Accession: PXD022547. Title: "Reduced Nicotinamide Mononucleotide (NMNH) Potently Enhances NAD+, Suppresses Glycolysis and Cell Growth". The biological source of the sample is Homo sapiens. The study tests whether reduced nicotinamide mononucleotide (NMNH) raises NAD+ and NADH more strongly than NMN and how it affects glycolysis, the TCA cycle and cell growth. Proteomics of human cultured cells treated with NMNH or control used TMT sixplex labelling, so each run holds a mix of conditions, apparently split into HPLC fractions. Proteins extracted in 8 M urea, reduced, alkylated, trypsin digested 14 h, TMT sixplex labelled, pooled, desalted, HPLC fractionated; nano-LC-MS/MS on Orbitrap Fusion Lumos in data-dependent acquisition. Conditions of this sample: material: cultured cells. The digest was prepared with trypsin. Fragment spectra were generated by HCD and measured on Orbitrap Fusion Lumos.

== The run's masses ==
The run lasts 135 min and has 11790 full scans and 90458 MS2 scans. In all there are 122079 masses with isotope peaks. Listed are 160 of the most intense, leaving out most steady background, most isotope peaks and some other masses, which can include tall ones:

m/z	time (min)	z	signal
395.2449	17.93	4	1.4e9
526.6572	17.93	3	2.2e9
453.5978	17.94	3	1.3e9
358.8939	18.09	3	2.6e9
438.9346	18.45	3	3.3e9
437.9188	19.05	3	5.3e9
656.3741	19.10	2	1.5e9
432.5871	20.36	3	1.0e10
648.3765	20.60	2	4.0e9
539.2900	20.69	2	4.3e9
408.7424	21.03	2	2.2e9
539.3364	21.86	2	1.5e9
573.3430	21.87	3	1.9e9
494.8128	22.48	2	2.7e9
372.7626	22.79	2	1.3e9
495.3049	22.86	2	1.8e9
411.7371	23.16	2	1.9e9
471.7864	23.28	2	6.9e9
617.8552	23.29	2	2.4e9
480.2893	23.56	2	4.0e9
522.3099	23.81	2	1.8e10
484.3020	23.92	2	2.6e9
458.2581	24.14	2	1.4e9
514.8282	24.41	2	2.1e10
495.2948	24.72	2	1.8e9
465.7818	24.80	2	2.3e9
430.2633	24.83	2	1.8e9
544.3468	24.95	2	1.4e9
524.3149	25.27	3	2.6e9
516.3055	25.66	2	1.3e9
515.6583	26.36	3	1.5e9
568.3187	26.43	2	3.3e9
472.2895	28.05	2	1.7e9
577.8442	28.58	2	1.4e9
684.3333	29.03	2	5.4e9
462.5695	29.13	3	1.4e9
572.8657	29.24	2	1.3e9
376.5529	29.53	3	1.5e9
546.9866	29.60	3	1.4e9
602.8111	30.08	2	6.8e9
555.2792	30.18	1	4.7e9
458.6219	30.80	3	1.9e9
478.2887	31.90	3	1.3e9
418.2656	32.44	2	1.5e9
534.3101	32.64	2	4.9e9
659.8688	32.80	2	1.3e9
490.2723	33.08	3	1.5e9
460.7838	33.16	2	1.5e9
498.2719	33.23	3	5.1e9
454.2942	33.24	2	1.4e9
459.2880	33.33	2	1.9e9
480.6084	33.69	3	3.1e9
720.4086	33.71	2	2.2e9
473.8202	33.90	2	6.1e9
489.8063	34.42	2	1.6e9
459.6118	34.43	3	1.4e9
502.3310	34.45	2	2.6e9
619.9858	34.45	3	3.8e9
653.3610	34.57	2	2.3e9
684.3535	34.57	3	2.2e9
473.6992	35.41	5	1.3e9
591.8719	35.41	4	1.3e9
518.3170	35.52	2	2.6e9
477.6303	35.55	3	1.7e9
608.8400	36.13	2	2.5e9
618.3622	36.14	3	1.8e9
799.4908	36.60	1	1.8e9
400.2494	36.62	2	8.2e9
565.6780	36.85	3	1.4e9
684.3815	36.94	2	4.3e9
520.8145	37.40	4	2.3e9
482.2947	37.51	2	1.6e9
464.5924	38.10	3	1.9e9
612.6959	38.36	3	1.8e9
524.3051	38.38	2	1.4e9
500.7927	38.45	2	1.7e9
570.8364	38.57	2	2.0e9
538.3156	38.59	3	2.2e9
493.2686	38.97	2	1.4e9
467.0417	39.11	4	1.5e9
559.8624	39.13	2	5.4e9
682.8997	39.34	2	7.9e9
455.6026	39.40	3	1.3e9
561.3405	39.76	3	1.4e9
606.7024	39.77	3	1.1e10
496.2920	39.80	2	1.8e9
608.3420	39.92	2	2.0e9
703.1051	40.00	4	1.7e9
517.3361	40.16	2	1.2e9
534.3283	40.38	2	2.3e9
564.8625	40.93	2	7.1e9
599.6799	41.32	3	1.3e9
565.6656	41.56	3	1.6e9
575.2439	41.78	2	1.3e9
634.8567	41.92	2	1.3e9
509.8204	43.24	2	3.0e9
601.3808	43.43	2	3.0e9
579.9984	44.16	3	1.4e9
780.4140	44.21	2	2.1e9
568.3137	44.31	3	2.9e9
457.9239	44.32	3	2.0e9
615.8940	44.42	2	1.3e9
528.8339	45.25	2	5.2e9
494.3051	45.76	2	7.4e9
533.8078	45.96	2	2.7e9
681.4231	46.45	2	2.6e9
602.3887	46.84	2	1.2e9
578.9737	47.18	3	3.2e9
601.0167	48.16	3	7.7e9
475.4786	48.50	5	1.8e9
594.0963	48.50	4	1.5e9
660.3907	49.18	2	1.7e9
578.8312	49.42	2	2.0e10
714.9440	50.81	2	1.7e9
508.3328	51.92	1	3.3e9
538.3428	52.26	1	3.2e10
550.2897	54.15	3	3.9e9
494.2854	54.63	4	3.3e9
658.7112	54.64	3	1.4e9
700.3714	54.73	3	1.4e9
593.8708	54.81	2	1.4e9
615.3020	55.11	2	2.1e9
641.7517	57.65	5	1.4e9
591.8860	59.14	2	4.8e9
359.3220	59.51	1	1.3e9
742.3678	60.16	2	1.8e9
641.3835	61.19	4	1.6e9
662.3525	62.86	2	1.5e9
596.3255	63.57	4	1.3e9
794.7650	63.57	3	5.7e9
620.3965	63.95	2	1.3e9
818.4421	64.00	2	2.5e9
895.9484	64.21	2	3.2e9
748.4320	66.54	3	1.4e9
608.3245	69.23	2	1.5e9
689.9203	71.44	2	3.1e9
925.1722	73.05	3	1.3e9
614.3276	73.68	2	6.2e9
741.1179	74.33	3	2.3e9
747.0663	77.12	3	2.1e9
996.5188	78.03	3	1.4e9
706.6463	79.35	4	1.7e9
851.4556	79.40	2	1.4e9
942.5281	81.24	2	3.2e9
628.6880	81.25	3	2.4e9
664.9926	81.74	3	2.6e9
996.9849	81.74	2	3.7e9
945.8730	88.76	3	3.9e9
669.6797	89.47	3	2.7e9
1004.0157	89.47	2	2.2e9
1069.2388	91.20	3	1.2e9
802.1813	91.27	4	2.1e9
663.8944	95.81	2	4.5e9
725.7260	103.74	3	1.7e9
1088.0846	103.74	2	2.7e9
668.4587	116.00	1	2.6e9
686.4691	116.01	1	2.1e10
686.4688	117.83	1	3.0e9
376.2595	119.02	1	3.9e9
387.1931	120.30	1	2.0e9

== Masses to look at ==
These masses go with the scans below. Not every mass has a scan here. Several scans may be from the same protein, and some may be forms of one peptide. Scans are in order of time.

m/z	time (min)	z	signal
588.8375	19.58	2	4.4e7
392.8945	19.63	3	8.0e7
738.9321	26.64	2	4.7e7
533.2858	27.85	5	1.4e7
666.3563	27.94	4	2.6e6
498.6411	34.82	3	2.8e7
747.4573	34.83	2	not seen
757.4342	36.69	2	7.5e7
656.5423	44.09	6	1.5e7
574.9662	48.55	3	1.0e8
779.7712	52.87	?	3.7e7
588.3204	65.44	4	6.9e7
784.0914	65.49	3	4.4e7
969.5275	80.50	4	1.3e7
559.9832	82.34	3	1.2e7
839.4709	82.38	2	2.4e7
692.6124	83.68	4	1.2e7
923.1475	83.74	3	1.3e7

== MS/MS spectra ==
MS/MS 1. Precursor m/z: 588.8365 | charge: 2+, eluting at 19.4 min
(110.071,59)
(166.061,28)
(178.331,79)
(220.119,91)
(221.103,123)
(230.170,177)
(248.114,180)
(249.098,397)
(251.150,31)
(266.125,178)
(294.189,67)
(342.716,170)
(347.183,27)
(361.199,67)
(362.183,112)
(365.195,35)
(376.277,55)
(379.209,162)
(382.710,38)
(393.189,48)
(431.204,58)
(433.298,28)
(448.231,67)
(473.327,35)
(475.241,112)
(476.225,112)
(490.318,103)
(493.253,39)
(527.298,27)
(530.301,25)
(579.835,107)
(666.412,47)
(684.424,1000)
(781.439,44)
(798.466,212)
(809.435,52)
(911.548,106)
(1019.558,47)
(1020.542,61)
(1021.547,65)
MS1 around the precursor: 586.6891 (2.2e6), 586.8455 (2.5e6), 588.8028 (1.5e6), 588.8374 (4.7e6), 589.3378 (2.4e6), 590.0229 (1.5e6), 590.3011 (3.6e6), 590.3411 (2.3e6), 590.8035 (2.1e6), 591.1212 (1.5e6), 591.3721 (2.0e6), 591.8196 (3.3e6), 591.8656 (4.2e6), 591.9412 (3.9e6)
Peak labels:
* 110.071 = immonium H
* 230.170 = tag ion
* 248.114 = b2-18
* 249.098 = b2-17
* 251.150 = internal HL
* 266.125 = b2
* 294.189 = y4^2
* 342.716 = y5^2
* 361.199 = b3-18
* 362.183 = b3-17
* 365.195 = internal HLN
* 376.277 = y1
* 379.209 = b3
* 433.298 = y2
* 475.241 = b4-18
* 476.225 = b4-17
* 490.318 = y3
* 493.253 = b4
* 579.835 = precursor-18^2
* 684.424 = y5
* 781.439 = y6-17
* 798.466 = y6
* 911.548 = y7
Call: QHLNPPGGK(+229.16)
Est. probability: 99%
Other candidates: none
Source protein: Jupiter microtubule associated homolog 2 (JPT2, Q9H910)

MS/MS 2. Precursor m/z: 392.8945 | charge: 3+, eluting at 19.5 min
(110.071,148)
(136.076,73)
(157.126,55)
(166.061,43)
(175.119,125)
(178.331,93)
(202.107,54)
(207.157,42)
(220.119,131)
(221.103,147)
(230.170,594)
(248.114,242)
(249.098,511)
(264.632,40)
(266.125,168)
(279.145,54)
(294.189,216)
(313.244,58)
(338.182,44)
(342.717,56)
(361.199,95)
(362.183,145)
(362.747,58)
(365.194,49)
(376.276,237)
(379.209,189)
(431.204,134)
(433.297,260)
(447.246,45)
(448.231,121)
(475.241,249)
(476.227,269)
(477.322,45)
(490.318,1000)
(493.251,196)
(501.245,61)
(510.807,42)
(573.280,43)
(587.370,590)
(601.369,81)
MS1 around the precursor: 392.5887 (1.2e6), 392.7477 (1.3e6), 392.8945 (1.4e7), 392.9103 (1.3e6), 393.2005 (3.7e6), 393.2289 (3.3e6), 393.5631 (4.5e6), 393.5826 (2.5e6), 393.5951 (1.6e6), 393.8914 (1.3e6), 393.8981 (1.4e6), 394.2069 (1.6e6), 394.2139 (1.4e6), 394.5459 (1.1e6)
Same neutral mass as scan 1, in a different charge state and at about the same time. Recurring here: scan 1's b2, b3, b4, y1, y2, y3, y4^2 and y5^2.
Peak labels:
* 110.071 = immonium H
* 230.170 = tag ion
* 248.114 = b2-18
* 249.098 = b2-17
* 266.125 = b2
* 294.189 = y4^2
* 342.717 = y5^2
* 361.199 = b3-18
* 362.183 = b3-17
* 365.194 = internal HLN
* 376.276 = y1
* 379.209 = b3
* 433.297 = y2
* 475.241 = b4-18
* 476.227 = b4-17
* 490.318 = y3
* 493.251 = b4
* 573.280 = b5-17
* 587.370 = y4
Call: QHLNPPGGK(+229.16)
Est. probability: 99%
Other candidates: none
Source protein: Jupiter microtubule associated homolog 2 (JPT2, Q9H910)

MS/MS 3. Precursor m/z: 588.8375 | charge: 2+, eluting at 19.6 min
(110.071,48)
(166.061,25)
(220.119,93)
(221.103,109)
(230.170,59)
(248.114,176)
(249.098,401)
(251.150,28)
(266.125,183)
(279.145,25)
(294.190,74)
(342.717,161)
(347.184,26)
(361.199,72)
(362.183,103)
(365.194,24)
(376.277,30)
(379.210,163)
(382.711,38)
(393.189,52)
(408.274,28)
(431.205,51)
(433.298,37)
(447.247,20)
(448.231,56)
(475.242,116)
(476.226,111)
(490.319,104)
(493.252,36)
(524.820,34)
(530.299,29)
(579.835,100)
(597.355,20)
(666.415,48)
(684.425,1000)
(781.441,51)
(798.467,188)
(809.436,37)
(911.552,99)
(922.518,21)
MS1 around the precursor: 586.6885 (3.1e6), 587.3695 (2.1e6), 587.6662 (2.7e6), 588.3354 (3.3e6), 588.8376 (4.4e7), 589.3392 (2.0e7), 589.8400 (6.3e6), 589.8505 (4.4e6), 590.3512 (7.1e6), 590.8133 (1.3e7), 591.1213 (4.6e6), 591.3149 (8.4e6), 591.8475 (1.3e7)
Same neutral mass as scan 2, in a different charge state and at about the same time. The peaks in common include scan 2's b2, b3, b4, y1, y2, y3, y4^2 and y5^2.
Peak labels:
* 110.071 = immonium H
* 230.170 = tag ion
* 248.114 = b2-18
* 249.098 = b2-17
* 251.150 = internal HL
* 266.125 = b2
* 294.190 = y4^2
* 342.717 = y5^2
* 361.199 = b3-18
* 362.183 = b3-17
* 365.194 = internal HLN
* 376.277 = y1
* 379.210 = b3
* 433.298 = y2
* 475.242 = b4-18
* 476.226 = b4-17
* 490.319 = y3
* 493.252 = b4
* 579.835 = precursor-18^2
* 684.425 = y5
* 781.441 = y6-17
* 798.467 = y6
* 911.552 = y7
Call: QHLNPPGGK(+229.16)
Est. probability: 99%
Other candidates: none
Source protein: Jupiter microtubule associated homolog 2 (JPT2, Q9H910)

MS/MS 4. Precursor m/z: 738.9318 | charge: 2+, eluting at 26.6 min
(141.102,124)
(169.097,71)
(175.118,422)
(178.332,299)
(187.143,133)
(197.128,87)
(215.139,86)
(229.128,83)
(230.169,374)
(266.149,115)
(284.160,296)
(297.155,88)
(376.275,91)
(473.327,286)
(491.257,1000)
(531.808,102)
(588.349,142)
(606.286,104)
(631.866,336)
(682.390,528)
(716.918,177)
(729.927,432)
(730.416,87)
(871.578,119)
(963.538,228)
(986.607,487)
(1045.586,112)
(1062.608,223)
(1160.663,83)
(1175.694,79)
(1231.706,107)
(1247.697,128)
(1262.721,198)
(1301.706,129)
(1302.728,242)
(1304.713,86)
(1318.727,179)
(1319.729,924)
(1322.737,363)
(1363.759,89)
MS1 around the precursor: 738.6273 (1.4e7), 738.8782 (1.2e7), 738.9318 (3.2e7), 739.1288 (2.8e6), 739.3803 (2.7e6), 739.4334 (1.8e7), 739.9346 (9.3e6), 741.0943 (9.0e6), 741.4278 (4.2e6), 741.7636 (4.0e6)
Peak labels:
* 175.118 = y1
* 187.143 = a2
* 197.128 = b2-18
* 215.139 = b2
* 229.128 = y2-17
* 230.169 = tag ion
* 284.160 = b3-18
* 491.257 = y5
* 531.808 = y8^2
* 588.349 = y9^2
* 606.286 = y6
* 631.866 = y10^2
* 682.390 = y11^2
* 729.927 = precursor-18^2
* 730.416 = precursor-17^2
* 871.578 = b6
* 963.538 = y7
* 986.607 = b7
* 1045.586 = y8-17
* 1062.608 = y8
* 1160.663 = b9
* 1175.694 = y9
* 1231.706 = b10
* 1262.721 = y10
* 1363.759 = y11
Call: ITSIVK(+229.16)DSSAAR
Est. probability: 99%
Other candidates: none
Source protein: Syntenin-1 (SDCBP, O00560)

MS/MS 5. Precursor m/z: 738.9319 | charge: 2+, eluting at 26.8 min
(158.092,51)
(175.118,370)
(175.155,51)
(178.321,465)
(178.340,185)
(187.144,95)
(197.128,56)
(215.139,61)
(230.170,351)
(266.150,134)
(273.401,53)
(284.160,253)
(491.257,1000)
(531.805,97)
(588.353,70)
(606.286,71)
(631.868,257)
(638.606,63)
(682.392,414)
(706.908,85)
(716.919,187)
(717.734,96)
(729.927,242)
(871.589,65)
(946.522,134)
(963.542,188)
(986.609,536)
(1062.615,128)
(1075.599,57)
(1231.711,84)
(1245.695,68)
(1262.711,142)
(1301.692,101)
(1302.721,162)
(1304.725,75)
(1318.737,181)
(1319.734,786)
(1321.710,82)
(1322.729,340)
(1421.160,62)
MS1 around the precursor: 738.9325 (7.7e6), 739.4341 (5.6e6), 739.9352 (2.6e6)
Same precursor as scan 4 and at about the same time. The peaks in common include scan 4's y6, y7, y8, y8^2, y9^2, y10, y10^2 and y11^2.
Peak labels:
* 158.092 = y1-17
* 175.118 = y1
* 187.144 = a2
* 197.128 = b2-18
* 215.139 = b2
* 230.170 = tag ion
* 284.160 = b3-18
* 491.257 = y5
* 531.805 = y8^2
* 588.353 = y9^2
* 606.286 = y6
* 631.868 = y10^2
* 682.392 = y11^2
* 729.927 = precursor-18^2
* 871.589 = b6
* 946.522 = y7-17
* 963.542 = y7
* 986.609 = b7
* 1062.615 = y8
* 1231.711 = b10
* 1245.695 = y10-17
* 1262.711 = y10
Call: ITSIVK(+229.16)DSSAAR
Est. probability: 99%
Other candidates: none
Source protein: Syntenin-1 (SDCBP, O00560)

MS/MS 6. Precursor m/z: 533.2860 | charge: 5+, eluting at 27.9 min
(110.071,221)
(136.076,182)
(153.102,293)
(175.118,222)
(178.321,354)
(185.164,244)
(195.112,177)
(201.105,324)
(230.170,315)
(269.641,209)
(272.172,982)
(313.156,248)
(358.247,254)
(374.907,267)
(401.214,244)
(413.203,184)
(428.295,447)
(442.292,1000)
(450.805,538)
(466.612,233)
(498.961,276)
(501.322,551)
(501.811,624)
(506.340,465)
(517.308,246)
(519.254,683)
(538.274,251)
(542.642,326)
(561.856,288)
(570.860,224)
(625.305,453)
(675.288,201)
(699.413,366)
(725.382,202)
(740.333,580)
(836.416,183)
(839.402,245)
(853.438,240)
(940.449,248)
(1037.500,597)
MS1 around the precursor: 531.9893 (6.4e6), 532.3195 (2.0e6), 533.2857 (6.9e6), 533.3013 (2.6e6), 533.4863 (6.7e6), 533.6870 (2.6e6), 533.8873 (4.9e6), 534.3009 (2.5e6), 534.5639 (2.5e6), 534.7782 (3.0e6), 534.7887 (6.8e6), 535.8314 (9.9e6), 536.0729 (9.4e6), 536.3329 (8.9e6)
Peak labels:
* 110.071 = immonium H
* 175.118 = y1
* 230.170 = tag ion
* 269.641 = y4^2
* 272.172 = y2
* 313.156 = y5^2
* 401.214 = y3
* 413.203 = internal PTVD
* 466.612 = b9^3
* 498.961 = b10^3
* 506.340 = b6^2
* 519.254 = y9^2
* 538.274 = y4
* 542.642 = b11^3
* 561.856 = b7-18^2
* 570.860 = b7^2
* 625.305 = y5
* 699.413 = b9^2
* 740.333 = y6
* 839.402 = y7
* 940.449 = y8
* 1037.500 = y9
Call: (+229.16)-KAGPAK(+229.16)EQEPMPTVDSHEPR
Est. probability: 95%
Other candidates: K(+229.16)AGPAK(+229.16)EQEPMPTVDSHEPR (5%)
Localization is not certain.
Source protein: Jupiter microtubule associated homolog 2 (JPT2, Q9H910)

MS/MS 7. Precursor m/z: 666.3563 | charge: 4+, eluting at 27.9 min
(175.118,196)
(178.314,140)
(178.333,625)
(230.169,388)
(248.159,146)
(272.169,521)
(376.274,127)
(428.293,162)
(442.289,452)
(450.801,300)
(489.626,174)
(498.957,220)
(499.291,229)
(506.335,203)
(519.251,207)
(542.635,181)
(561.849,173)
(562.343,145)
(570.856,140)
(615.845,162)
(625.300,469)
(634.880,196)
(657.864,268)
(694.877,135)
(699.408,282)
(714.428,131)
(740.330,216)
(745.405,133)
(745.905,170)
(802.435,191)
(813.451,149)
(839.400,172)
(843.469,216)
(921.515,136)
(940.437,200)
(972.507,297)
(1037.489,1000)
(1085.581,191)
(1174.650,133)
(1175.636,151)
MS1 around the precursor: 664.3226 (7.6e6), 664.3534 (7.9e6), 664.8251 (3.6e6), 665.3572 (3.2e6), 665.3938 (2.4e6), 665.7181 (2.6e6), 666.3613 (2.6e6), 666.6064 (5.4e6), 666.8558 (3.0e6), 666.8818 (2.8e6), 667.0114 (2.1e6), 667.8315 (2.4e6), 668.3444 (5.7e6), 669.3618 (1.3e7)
The same neutral mass as scan 6, in a different charge state and at about the same time. Recurring here: that scan's y1, y2, y5, y6, y7, y8, y9 and y9^2.
Peak labels:
* 175.118 = y1
* 230.169 = tag ion
* 272.169 = y2
* 498.957 = b10^3
* 499.291 = b10^3 iso1
* 506.335 = b6^2
* 519.251 = y9^2
* 542.635 = b11^3
* 561.849 = b7-18^2
* 562.343 = b7-17^2
* 570.856 = b7^2
* 625.300 = y5
* 634.880 = b8^2
* 699.408 = b9^2
* 740.330 = y6
* 813.451 = b11^2
* 839.400 = y7
* 940.437 = y8
* 1037.489 = y9
Call: (+229.16)-KAGPAK(+229.16)EQEPMPTVDSHEPR
Est. probability: 95%
Other candidates: none
Source protein: Jupiter microtubule associated homolog 2 (JPT2, Q9H910)

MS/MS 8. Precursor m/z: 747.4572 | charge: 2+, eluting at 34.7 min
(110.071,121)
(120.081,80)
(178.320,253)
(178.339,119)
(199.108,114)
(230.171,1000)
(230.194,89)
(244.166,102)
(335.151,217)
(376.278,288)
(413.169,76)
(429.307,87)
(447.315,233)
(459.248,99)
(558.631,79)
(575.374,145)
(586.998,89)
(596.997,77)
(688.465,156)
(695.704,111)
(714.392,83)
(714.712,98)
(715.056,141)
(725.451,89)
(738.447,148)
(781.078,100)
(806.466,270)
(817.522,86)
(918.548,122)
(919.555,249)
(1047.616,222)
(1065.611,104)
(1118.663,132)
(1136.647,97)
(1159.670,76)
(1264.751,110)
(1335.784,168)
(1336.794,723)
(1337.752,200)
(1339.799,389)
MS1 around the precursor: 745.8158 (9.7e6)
Peak labels:
* 120.081 = immonium F
* 230.171 = tag ion
* 376.278 = y1
* 429.307 = b2
* 447.315 = y2
* 575.374 = y3
* 688.465 = y4
* 738.447 = precursor-18^2
* 806.466 = b5
* 918.548 = y6
* 919.555 = b6
* 1047.616 = b7
* 1065.611 = y7
* 1118.663 = b8
* 1136.647 = y8
Call: K(+229.16)AFTELQAK(+229.16)
Est. probability: 70%
Other candidates: (+229.16)-KAFTELQAK(+229.16) (25%)
Localization is not certain.
Source protein: Prefoldin subunit 1 (PFDN1, O60925)

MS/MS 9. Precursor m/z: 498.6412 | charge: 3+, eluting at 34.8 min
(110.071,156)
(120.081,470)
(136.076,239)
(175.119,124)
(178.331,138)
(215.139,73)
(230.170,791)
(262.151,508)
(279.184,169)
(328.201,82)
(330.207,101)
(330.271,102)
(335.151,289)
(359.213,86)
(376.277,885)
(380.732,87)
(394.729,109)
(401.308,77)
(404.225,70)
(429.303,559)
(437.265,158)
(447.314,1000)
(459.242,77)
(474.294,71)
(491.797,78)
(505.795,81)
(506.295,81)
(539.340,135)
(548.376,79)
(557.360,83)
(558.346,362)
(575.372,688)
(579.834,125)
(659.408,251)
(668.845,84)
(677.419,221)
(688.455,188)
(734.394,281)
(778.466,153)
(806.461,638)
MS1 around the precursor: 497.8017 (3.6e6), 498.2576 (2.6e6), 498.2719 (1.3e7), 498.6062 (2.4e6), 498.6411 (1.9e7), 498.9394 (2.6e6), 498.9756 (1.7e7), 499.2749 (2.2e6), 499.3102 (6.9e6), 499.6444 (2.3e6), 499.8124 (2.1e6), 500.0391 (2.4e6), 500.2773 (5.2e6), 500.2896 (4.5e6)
Peak labels:
* 120.081 = immonium F
* 230.170 = tag ion
* 330.207 = b4-18^2
* 330.271 = a1
* 376.277 = y1
* 394.729 = b5-18^2
* 401.308 = a2
* 429.303 = b2
* 447.314 = y2
* 548.376 = a3
* 557.360 = y3-18
* 558.346 = y3-17
* 575.372 = y3
* 659.408 = b4-18
* 677.419 = b4
* 688.455 = y4
* 778.466 = a5
* 806.461 = b5
Call: K(+229.16)AFTELQAK(+229.16)
Est. probability: 90%
Other candidates: none
Source protein: Prefoldin subunit 1 (PFDN1, O60925)

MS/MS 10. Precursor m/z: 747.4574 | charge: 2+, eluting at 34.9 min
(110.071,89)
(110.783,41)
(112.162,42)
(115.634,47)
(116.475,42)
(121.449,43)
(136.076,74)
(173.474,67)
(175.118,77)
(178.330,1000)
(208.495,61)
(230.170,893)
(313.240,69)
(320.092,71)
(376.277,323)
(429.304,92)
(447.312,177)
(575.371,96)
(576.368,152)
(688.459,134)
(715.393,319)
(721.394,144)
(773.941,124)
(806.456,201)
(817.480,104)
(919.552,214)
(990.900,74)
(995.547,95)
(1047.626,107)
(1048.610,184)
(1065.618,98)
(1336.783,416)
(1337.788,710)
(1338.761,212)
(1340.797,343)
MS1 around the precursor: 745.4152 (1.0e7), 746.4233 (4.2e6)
The same neutral mass as scan 9, in a different charge state and at about the same time. Shared peaks include scan 9's b2, b5, y1, y2, y3 and y4.
Peak labels:
* 230.170 = tag ion
* 376.277 = y1
* 429.304 = b2
* 447.312 = y2
* 575.371 = y3
* 576.368 = b3
* 688.459 = y4
* 806.456 = b5
* 919.552 = b6
* 1065.618 = y7
Call: K(+229.16)AFTELQAK(+229.16)
Est. probability: 80%
Other candidates: (+229.16)-KAFTELQAK(+229.16) (10%)
Localization is not certain.
Source protein: Prefoldin subunit 1 (PFDN1, O60925)

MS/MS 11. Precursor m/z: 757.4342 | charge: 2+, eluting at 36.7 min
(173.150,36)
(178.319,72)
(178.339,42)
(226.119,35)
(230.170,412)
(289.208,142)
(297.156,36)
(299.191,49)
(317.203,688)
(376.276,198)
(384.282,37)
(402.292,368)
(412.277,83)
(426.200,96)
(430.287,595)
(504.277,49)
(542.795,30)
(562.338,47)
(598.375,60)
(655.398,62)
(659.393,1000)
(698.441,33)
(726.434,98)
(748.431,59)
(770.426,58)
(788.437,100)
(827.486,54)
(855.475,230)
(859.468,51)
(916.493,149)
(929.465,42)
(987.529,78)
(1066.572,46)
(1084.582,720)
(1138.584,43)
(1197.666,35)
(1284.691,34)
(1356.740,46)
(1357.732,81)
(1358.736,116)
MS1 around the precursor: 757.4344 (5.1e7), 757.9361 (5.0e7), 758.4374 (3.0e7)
Peak labels:
* 226.119 = internal PAG
* 230.170 = tag ion
* 289.208 = a1
* 297.156 = internal PAGA
* 317.203 = b1
* 376.276 = y1
* 402.292 = a2
* 412.277 = b2-18
* 426.200 = internal PAGAE
* 430.287 = b2
* 542.795 = y9^2
* 562.338 = y3
* 598.375 = b4
* 655.398 = b5
* 659.393 = y4
* 698.441 = a6
* 726.434 = b6
* 748.431 = precursor-18^2
* 770.426 = y5-18
* 788.437 = y5
* 827.486 = a7
* 855.475 = b7
* 859.468 = y6
* 916.493 = y7
* 987.529 = y8
* 1066.572 = y9-18
* 1084.582 = y9
* 1138.584 = b10
* 1197.666 = y10
Call: (+229.16)-SIPAGAEPGEK(+229.16)
Est. probability: 99%
Other candidates: none
Source protein: Jupiter microtubule associated homolog 2 (JPT2, Q9H910)

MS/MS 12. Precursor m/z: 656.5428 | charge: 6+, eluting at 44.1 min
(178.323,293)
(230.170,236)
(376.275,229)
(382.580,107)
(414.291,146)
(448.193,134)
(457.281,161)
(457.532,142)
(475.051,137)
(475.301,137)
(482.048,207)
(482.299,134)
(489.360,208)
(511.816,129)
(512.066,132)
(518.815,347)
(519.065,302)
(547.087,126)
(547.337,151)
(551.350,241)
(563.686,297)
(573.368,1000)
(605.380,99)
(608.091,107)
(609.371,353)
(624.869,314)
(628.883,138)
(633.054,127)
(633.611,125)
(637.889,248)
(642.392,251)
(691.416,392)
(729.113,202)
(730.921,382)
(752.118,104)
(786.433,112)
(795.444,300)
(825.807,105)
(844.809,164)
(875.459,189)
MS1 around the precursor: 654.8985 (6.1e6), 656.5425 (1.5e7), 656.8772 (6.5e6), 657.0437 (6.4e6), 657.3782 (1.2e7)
Peak labels:
* 230.170 = tag ion
* 376.275 = y1
* 382.580 = y6^3
* 414.291 = b2
* 489.360 = y2
* 551.350 = b3
* 563.686 = b9^3
* 573.368 = y6^2
* 609.371 = b10^3
* 628.883 = y7-18^2
* 637.889 = y7^2
* 642.392 = b11^3
* 691.416 = y4
* 729.113 = b13^3
* 730.921 = y9^2
* 786.433 = y10-18^2
* 795.444 = y10^2
* 875.459 = y11^2
Call: (+229.16)-LAHPNK(+229.16)PK(+229.16)DHVFLC(+57.02)EGEEPK(+229.16)SDLK(+229.16)
Est. probability: 99%
Other candidates: none
Source protein: Jupiter microtubule associated homolog 2 (JPT2, Q9H910)

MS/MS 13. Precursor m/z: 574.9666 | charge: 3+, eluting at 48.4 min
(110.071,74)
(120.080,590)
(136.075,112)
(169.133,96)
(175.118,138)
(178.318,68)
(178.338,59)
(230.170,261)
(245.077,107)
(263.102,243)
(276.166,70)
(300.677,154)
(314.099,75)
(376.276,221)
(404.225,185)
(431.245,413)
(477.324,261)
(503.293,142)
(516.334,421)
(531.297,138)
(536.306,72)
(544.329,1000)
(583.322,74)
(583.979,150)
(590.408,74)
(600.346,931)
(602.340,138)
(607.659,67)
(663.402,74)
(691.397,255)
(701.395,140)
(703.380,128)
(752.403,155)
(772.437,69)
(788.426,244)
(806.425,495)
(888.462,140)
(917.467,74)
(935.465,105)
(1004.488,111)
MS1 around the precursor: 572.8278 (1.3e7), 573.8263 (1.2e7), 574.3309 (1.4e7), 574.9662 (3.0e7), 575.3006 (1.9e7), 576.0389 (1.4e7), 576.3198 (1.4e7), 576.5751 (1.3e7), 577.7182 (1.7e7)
Peak labels:
* 120.080 = immonium F
* 175.118 = y1
* 230.170 = tag ion
* 245.077 = internal DE
* 263.102 = internal FD
* 276.166 = y2
* 300.677 = y5^2
* 404.225 = y3
* 431.245 = b3
* 503.293 = y4
* 516.334 = a4
* 544.329 = b4
* 583.322 = y5-17
* 600.346 = y5
* 663.402 = a5
* 691.397 = b5
* 701.395 = y6
* 788.426 = y7
* 806.425 = b6
* 917.467 = y8
* 935.465 = b7
* 1004.488 = b8-18
Call: (+229.16)-GSGIFDESTPVQTR
Est. probability: 99%
Other candidates: none
Source protein: Jupiter microtubule associated homolog 2 (JPT2, Q9H910)
Probable second peptide in the scan: (+229.16)-VSDATGQMNLTK(+229.16) (3+), giving y1 376.276, y2 477.324, b3 531.297, y3 590.408, b5 703.380, b7 888.462

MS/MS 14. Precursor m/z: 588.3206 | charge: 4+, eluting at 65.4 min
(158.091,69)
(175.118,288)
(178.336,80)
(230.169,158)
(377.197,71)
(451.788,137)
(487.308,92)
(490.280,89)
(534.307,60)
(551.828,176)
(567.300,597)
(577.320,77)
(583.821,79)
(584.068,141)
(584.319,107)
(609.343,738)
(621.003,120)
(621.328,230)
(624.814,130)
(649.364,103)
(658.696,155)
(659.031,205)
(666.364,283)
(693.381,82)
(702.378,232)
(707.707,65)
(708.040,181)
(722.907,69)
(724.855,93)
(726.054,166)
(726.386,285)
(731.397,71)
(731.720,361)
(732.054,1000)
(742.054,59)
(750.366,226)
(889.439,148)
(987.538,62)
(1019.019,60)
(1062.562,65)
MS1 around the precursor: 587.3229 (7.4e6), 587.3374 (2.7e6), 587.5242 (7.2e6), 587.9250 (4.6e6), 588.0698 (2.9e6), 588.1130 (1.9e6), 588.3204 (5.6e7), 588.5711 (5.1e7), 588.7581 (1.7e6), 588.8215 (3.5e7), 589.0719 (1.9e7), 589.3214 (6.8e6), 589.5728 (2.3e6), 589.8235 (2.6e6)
Peak labels:
* 158.091 = y1-17
* 175.118 = y1
* 230.169 = tag ion
* 377.197 = y3
* 451.788 = b4^2
* 487.308 = b5^2
* 490.280 = y4
* 534.307 = b10^3
* 551.828 = b6^2
* 567.300 = y9^2
* 577.320 = b11^3
* 583.821 = precursor-18^4
* 584.068 = precursor-17^4
* 584.319 = precursor-17^4 iso1
* 609.343 = b7^2
* 621.003 = b12^3
* 621.328 = y5
* 624.814 = y10^2
* 658.696 = b13^3
* 659.031 = b13^3 iso1
* 666.364 = b8^2
* 702.378 = b14^3
* 722.907 = b9^2
* 724.855 = y12^2
* 726.054 = b15^3
* 726.386 = b15^3 iso1
* 750.366 = y6
* 889.439 = y7-17
* 987.538 = b13^2
Call: (+229.16)-SVK(+229.16)EAEDNIREMLMAR
Est. probability: 99%
Other candidates: none
Source protein: Prefoldin subunit 1 (PFDN1, O60925)

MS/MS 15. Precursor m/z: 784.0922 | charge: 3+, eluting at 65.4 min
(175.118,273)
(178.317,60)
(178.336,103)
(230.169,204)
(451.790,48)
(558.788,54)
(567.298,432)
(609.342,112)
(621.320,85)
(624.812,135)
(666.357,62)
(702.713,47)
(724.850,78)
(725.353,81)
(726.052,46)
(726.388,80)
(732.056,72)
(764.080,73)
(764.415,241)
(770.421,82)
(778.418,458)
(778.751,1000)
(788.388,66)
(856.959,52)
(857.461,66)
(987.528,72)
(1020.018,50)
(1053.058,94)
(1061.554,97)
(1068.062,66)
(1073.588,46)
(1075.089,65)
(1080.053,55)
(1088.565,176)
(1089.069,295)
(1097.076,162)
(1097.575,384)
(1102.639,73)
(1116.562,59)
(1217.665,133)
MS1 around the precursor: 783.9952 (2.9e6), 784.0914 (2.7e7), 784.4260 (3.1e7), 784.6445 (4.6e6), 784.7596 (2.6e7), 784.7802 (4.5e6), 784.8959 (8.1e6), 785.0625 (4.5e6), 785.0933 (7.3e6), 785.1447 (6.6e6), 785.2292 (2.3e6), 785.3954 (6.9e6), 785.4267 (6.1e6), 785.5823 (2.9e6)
The same neutral mass as scan 14, in a different charge state and at about the same time. Recurring here: that scan's b7^2, b8^2, b13^2, y1, y5, y9^2, y10^2 and y12^2.
Peak labels:
* 175.118 = y1
* 230.169 = tag ion
* 451.790 = b4^2
* 558.788 = y9-17^2
* 567.298 = y9^2
* 609.342 = b7^2
* 621.320 = y5
* 624.812 = y10^2
* 666.357 = b8^2
* 724.850 = y12^2
* 725.353 = y12^2 iso1
* 778.418 = precursor-17^3
* 778.751 = precursor-17^3 iso1
* 856.959 = b11-17^2
* 857.461 = b11-17^2 iso1
* 987.528 = b13^2
* 1053.058 = b14^2
* 1080.053 = b15-17^2
* 1088.565 = b15^2
* 1089.069 = b15^2 iso1
* 1102.639 = b6
* 1116.562 = y9-17
* 1217.665 = b7
Call: (+229.16)-SVK(+229.16)EAEDNIREMLMAR
Est. probability: 99%
Other candidates: none
Source protein: Prefoldin subunit 1 (PFDN1, O60925)

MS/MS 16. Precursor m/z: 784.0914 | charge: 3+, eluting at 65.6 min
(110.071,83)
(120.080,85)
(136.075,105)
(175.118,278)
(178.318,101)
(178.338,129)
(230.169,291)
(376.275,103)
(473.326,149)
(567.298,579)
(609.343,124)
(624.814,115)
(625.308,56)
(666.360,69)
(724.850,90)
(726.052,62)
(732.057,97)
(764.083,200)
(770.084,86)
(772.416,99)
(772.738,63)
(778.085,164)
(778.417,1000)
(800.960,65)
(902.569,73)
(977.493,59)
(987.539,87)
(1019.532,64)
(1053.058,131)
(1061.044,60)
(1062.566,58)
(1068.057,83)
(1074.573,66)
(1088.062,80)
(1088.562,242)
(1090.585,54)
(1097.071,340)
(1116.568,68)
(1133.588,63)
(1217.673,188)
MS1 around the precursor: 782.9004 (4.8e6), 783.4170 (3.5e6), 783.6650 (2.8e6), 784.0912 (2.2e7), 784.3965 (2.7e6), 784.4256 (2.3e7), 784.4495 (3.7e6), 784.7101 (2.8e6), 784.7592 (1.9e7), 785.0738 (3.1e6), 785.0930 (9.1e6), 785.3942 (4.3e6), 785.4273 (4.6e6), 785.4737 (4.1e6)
The same neutral mass as scan 14, at another charge and at about the same time. Recurring here: scan 14's b7^2, b8^2, b13^2, y1, y9^2, y10^2 and y12^2.
Peak labels:
* 175.118 = y1
* 230.169 = tag ion
* 567.298 = y9^2
* 609.343 = b7^2
* 624.814 = y10^2
* 666.360 = b8^2
* 724.850 = y12^2
* 778.085 = precursor-18^3
* 778.417 = precursor-17^3
* 800.960 = b10^2
* 902.569 = b4
* 987.539 = b13^2
* 1053.058 = b14^2
* 1088.562 = b15^2
* 1116.568 = y9-17
* 1133.588 = y9
* 1217.673 = b7
Call: (+229.16)-SVK(+229.16)EAEDNIREMLMAR
Est. probability: 99%
Other candidates: none
Source protein: Prefoldin subunit 1 (PFDN1, O60925)

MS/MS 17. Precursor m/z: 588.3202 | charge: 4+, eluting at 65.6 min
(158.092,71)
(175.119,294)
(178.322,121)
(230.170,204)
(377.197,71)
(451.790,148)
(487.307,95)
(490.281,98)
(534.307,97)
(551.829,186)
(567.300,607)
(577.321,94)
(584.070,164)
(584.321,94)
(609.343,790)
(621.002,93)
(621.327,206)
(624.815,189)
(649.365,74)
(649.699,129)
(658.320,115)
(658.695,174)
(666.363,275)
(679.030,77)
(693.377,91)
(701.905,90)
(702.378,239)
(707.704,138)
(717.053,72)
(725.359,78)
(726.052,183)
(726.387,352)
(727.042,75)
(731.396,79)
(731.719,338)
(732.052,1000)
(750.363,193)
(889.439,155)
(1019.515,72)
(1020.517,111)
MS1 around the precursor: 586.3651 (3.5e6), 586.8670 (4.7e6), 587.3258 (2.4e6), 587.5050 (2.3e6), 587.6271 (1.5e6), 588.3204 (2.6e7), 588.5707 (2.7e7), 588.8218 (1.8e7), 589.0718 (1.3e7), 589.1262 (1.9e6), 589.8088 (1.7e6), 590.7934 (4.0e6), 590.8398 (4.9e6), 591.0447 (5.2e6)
Same neutral mass as scan 16, in a different charge state and at about the same time. Shared peaks include that scan's b7^2, b8^2, y1, y9^2 and y10^2.
Peak labels:
* 158.092 = y1-17
* 175.119 = y1
* 230.170 = tag ion
* 377.197 = y3
* 451.790 = b4^2
* 487.307 = b5^2
* 490.281 = y4
* 534.307 = b10^3
* 551.829 = b6^2
* 567.300 = y9^2
* 577.321 = b11^3
* 584.070 = precursor-17^4
* 584.321 = precursor-17^4 iso1
* 609.343 = b7^2
* 621.002 = b12^3
* 621.327 = y5
* 624.815 = y10^2
* 658.695 = b13^3
* 666.363 = b8^2
* 702.378 = b14^3
* 726.052 = b15^3
* 726.387 = b15^3 iso1
* 750.363 = y6
* 889.439 = y7-17
Call: (+229.16)-SVK(+229.16)EAEDNIREMLMAR
Est. probability: 99%
Other candidates: none
Source protein: Prefoldin subunit 1 (PFDN1, O60925)

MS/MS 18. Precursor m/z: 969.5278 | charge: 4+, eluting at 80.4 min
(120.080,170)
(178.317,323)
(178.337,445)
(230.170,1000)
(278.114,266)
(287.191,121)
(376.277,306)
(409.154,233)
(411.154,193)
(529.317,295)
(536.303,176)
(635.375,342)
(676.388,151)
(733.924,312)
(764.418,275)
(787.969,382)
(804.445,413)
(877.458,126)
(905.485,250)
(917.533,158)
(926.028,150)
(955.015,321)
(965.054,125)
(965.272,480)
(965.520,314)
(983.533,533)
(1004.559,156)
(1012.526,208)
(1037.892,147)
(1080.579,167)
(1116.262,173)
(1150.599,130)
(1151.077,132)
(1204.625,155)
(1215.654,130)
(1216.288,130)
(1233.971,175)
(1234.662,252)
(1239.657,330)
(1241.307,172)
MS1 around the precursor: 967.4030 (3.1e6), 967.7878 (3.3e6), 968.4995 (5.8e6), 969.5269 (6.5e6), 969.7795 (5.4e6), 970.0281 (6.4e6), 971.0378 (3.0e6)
Peak labels:
* 120.080 = immonium F
* 230.170 = tag ion
* 287.191 = b1
* 376.277 = y1
* 529.317 = b3
* 536.303 = y2
* 635.375 = y3
* 676.388 = b4
* 733.924 = y8^2
* 764.418 = y4
* 787.969 = b10^2
* 804.445 = b5
* 905.485 = y12^2
* 917.533 = b6
* 926.028 = b12^2
* 955.015 = y13^2
* 983.533 = b13^2
* 1004.559 = b7
* 1012.526 = y14^2
* 1080.579 = b23^3
* 1150.599 = y16^2
* 1204.625 = b18^2
Call: (+229.16)-GLEFQISNVK(+229.16)FEDVGGNDMTLK(+229.16)EVC(+57.02)K(+229.16) with an M+1 precursor
Est. probability: 99%
Other candidates: none
Source protein: Nuclear valosin-containing protein-like (NVL, O15381)

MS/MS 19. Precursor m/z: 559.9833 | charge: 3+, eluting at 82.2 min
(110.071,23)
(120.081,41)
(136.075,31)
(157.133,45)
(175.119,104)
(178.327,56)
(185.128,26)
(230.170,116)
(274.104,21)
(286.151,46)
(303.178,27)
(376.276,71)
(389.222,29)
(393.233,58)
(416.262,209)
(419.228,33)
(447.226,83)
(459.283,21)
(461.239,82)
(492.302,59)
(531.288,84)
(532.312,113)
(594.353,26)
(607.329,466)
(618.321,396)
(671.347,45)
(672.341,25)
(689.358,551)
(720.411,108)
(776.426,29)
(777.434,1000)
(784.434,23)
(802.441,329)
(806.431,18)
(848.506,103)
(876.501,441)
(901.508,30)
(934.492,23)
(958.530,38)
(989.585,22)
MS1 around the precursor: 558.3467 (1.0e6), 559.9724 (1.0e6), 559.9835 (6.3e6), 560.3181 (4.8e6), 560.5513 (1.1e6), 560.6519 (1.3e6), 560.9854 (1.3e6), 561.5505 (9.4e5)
Peak labels:
* 136.075 = immonium Y
* 157.133 = internal LA-28
* 175.119 = y1
* 185.128 = internal LA
* 230.170 = tag ion
* 274.104 = internal ASD
* 286.151 = y2-17
* 303.178 = y2
* 393.233 = b1
* 416.262 = y3
* 492.302 = b2
* 531.288 = y4
* 607.329 = b3
* 618.321 = y5
* 671.347 = y6-18
* 689.358 = y6
* 720.411 = b4
* 777.434 = b5
* 784.434 = y7-18
* 802.441 = y7
* 848.506 = a6
* 876.501 = b6
* 901.508 = y8
* 958.530 = y9
* 989.585 = b7
Call: (+229.16)-YVDIGVLASDLQR
Est. probability: 99%
Other candidates: none
Source protein: Nuclear valosin-containing protein-like (NVL, O15381)

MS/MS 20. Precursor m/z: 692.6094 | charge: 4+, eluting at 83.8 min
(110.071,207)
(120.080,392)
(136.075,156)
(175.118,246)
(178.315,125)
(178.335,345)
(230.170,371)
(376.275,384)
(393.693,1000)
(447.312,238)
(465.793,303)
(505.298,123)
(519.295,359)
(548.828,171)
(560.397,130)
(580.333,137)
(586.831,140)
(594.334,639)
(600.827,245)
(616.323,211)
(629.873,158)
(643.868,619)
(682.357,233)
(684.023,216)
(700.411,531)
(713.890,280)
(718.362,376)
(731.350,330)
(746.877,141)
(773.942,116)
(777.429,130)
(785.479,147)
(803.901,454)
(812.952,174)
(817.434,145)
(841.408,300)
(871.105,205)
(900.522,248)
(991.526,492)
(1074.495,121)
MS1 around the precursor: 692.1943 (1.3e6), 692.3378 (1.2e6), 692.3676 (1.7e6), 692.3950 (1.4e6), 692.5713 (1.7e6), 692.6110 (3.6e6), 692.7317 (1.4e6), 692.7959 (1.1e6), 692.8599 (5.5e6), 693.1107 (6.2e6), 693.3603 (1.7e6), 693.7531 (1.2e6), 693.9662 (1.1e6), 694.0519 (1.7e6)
Peak labels:
* 120.080 = immonium F
* 175.118 = y1
* 230.170 = tag ion
* 465.793 = b5^2
* 594.334 = b7^2
* 616.323 = y5
* 643.868 = b8^2
* 700.411 = b9^2
* 731.350 = y6
* 773.942 = b10^2
* 1074.495 = y9
Call: (+229.16)-AK(+229.16)NSAPC(+57.02)VIFFDEVDALC(+57.02)PR
Est. probability: 90%
Other candidates: none
Source protein: Nuclear valosin-containing protein-like (NVL, O15381)

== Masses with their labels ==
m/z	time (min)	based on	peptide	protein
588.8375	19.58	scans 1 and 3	QHLNPPGGK(+229.16)	JPT2
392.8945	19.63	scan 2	QHLNPPGGK(+229.16)	JPT2
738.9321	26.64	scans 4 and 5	ITSIVK(+229.16)DSSAAR	SDCBP
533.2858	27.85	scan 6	(+229.16)-KAGPAK(+229.16)EQEPMPTVDSHEPR (site uncertain)	JPT2
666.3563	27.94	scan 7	(+229.16)-KAGPAK(+229.16)EQEPMPTVDSHEPR	JPT2
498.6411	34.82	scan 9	K(+229.16)AFTELQAK(+229.16)	PFDN1
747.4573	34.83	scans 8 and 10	K(+229.16)AFTELQAK(+229.16) (site uncertain)	PFDN1
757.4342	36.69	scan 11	(+229.16)-SIPAGAEPGEK(+229.16)	JPT2
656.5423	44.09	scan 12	(+229.16)-LAHPNK(+229.16)PK(+229.16)DHVFLC(+57.02)EGEEPK(+229.16)SDLK(+229.16)	JPT2
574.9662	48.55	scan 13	(+229.16)-GSGIFDESTPVQTR	JPT2
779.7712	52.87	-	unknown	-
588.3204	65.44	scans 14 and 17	(+229.16)-SVK(+229.16)EAEDNIREMLMAR	PFDN1
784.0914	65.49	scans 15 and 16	(+229.16)-SVK(+229.16)EAEDNIREMLMAR	PFDN1
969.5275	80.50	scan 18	(+229.16)-GLEFQISNVK(+229.16)FEDVGGNDMTLK(+229.16)EVC(+57.02)K(+229.16) with an M+1 precursor	NVL
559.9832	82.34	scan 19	(+229.16)-YVDIGVLASDLQR	NVL
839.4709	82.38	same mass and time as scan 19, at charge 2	(+229.16)-YVDIGVLASDLQR	NVL
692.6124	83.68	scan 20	(+229.16)-AK(+229.16)NSAPC(+57.02)VIFFDEVDALC(+57.02)PR	NVL
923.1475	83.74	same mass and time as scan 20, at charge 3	(+229.16)-AK(+229.16)NSAPC(+57.02)VIFFDEVDALC(+57.02)PR	NVL

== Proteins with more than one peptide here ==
- Scans 1, 2, 3, 6, 7, 11, 12 and 13: 5 peptides of Jupiter microtubule associated homolog 2 (JPT2, Q9H910). These scans cover residues 68-90, 105-128, 132-142 and 147-166 of its 190 residues.
- Scans 8, 9, 10, 14, 15, 16 and 17: 2 peptides of Prefoldin subunit 1 (PFDN1, O60925). These scans cover residues 11-19 and 104-119 of its 122 residues.
- Scans 18, 19 and 20: 3 peptides of Nuclear valosin-containing protein-like (NVL, O15381). These scans cover residues 29-41, 254-279 and 670-689 of its 856 residues.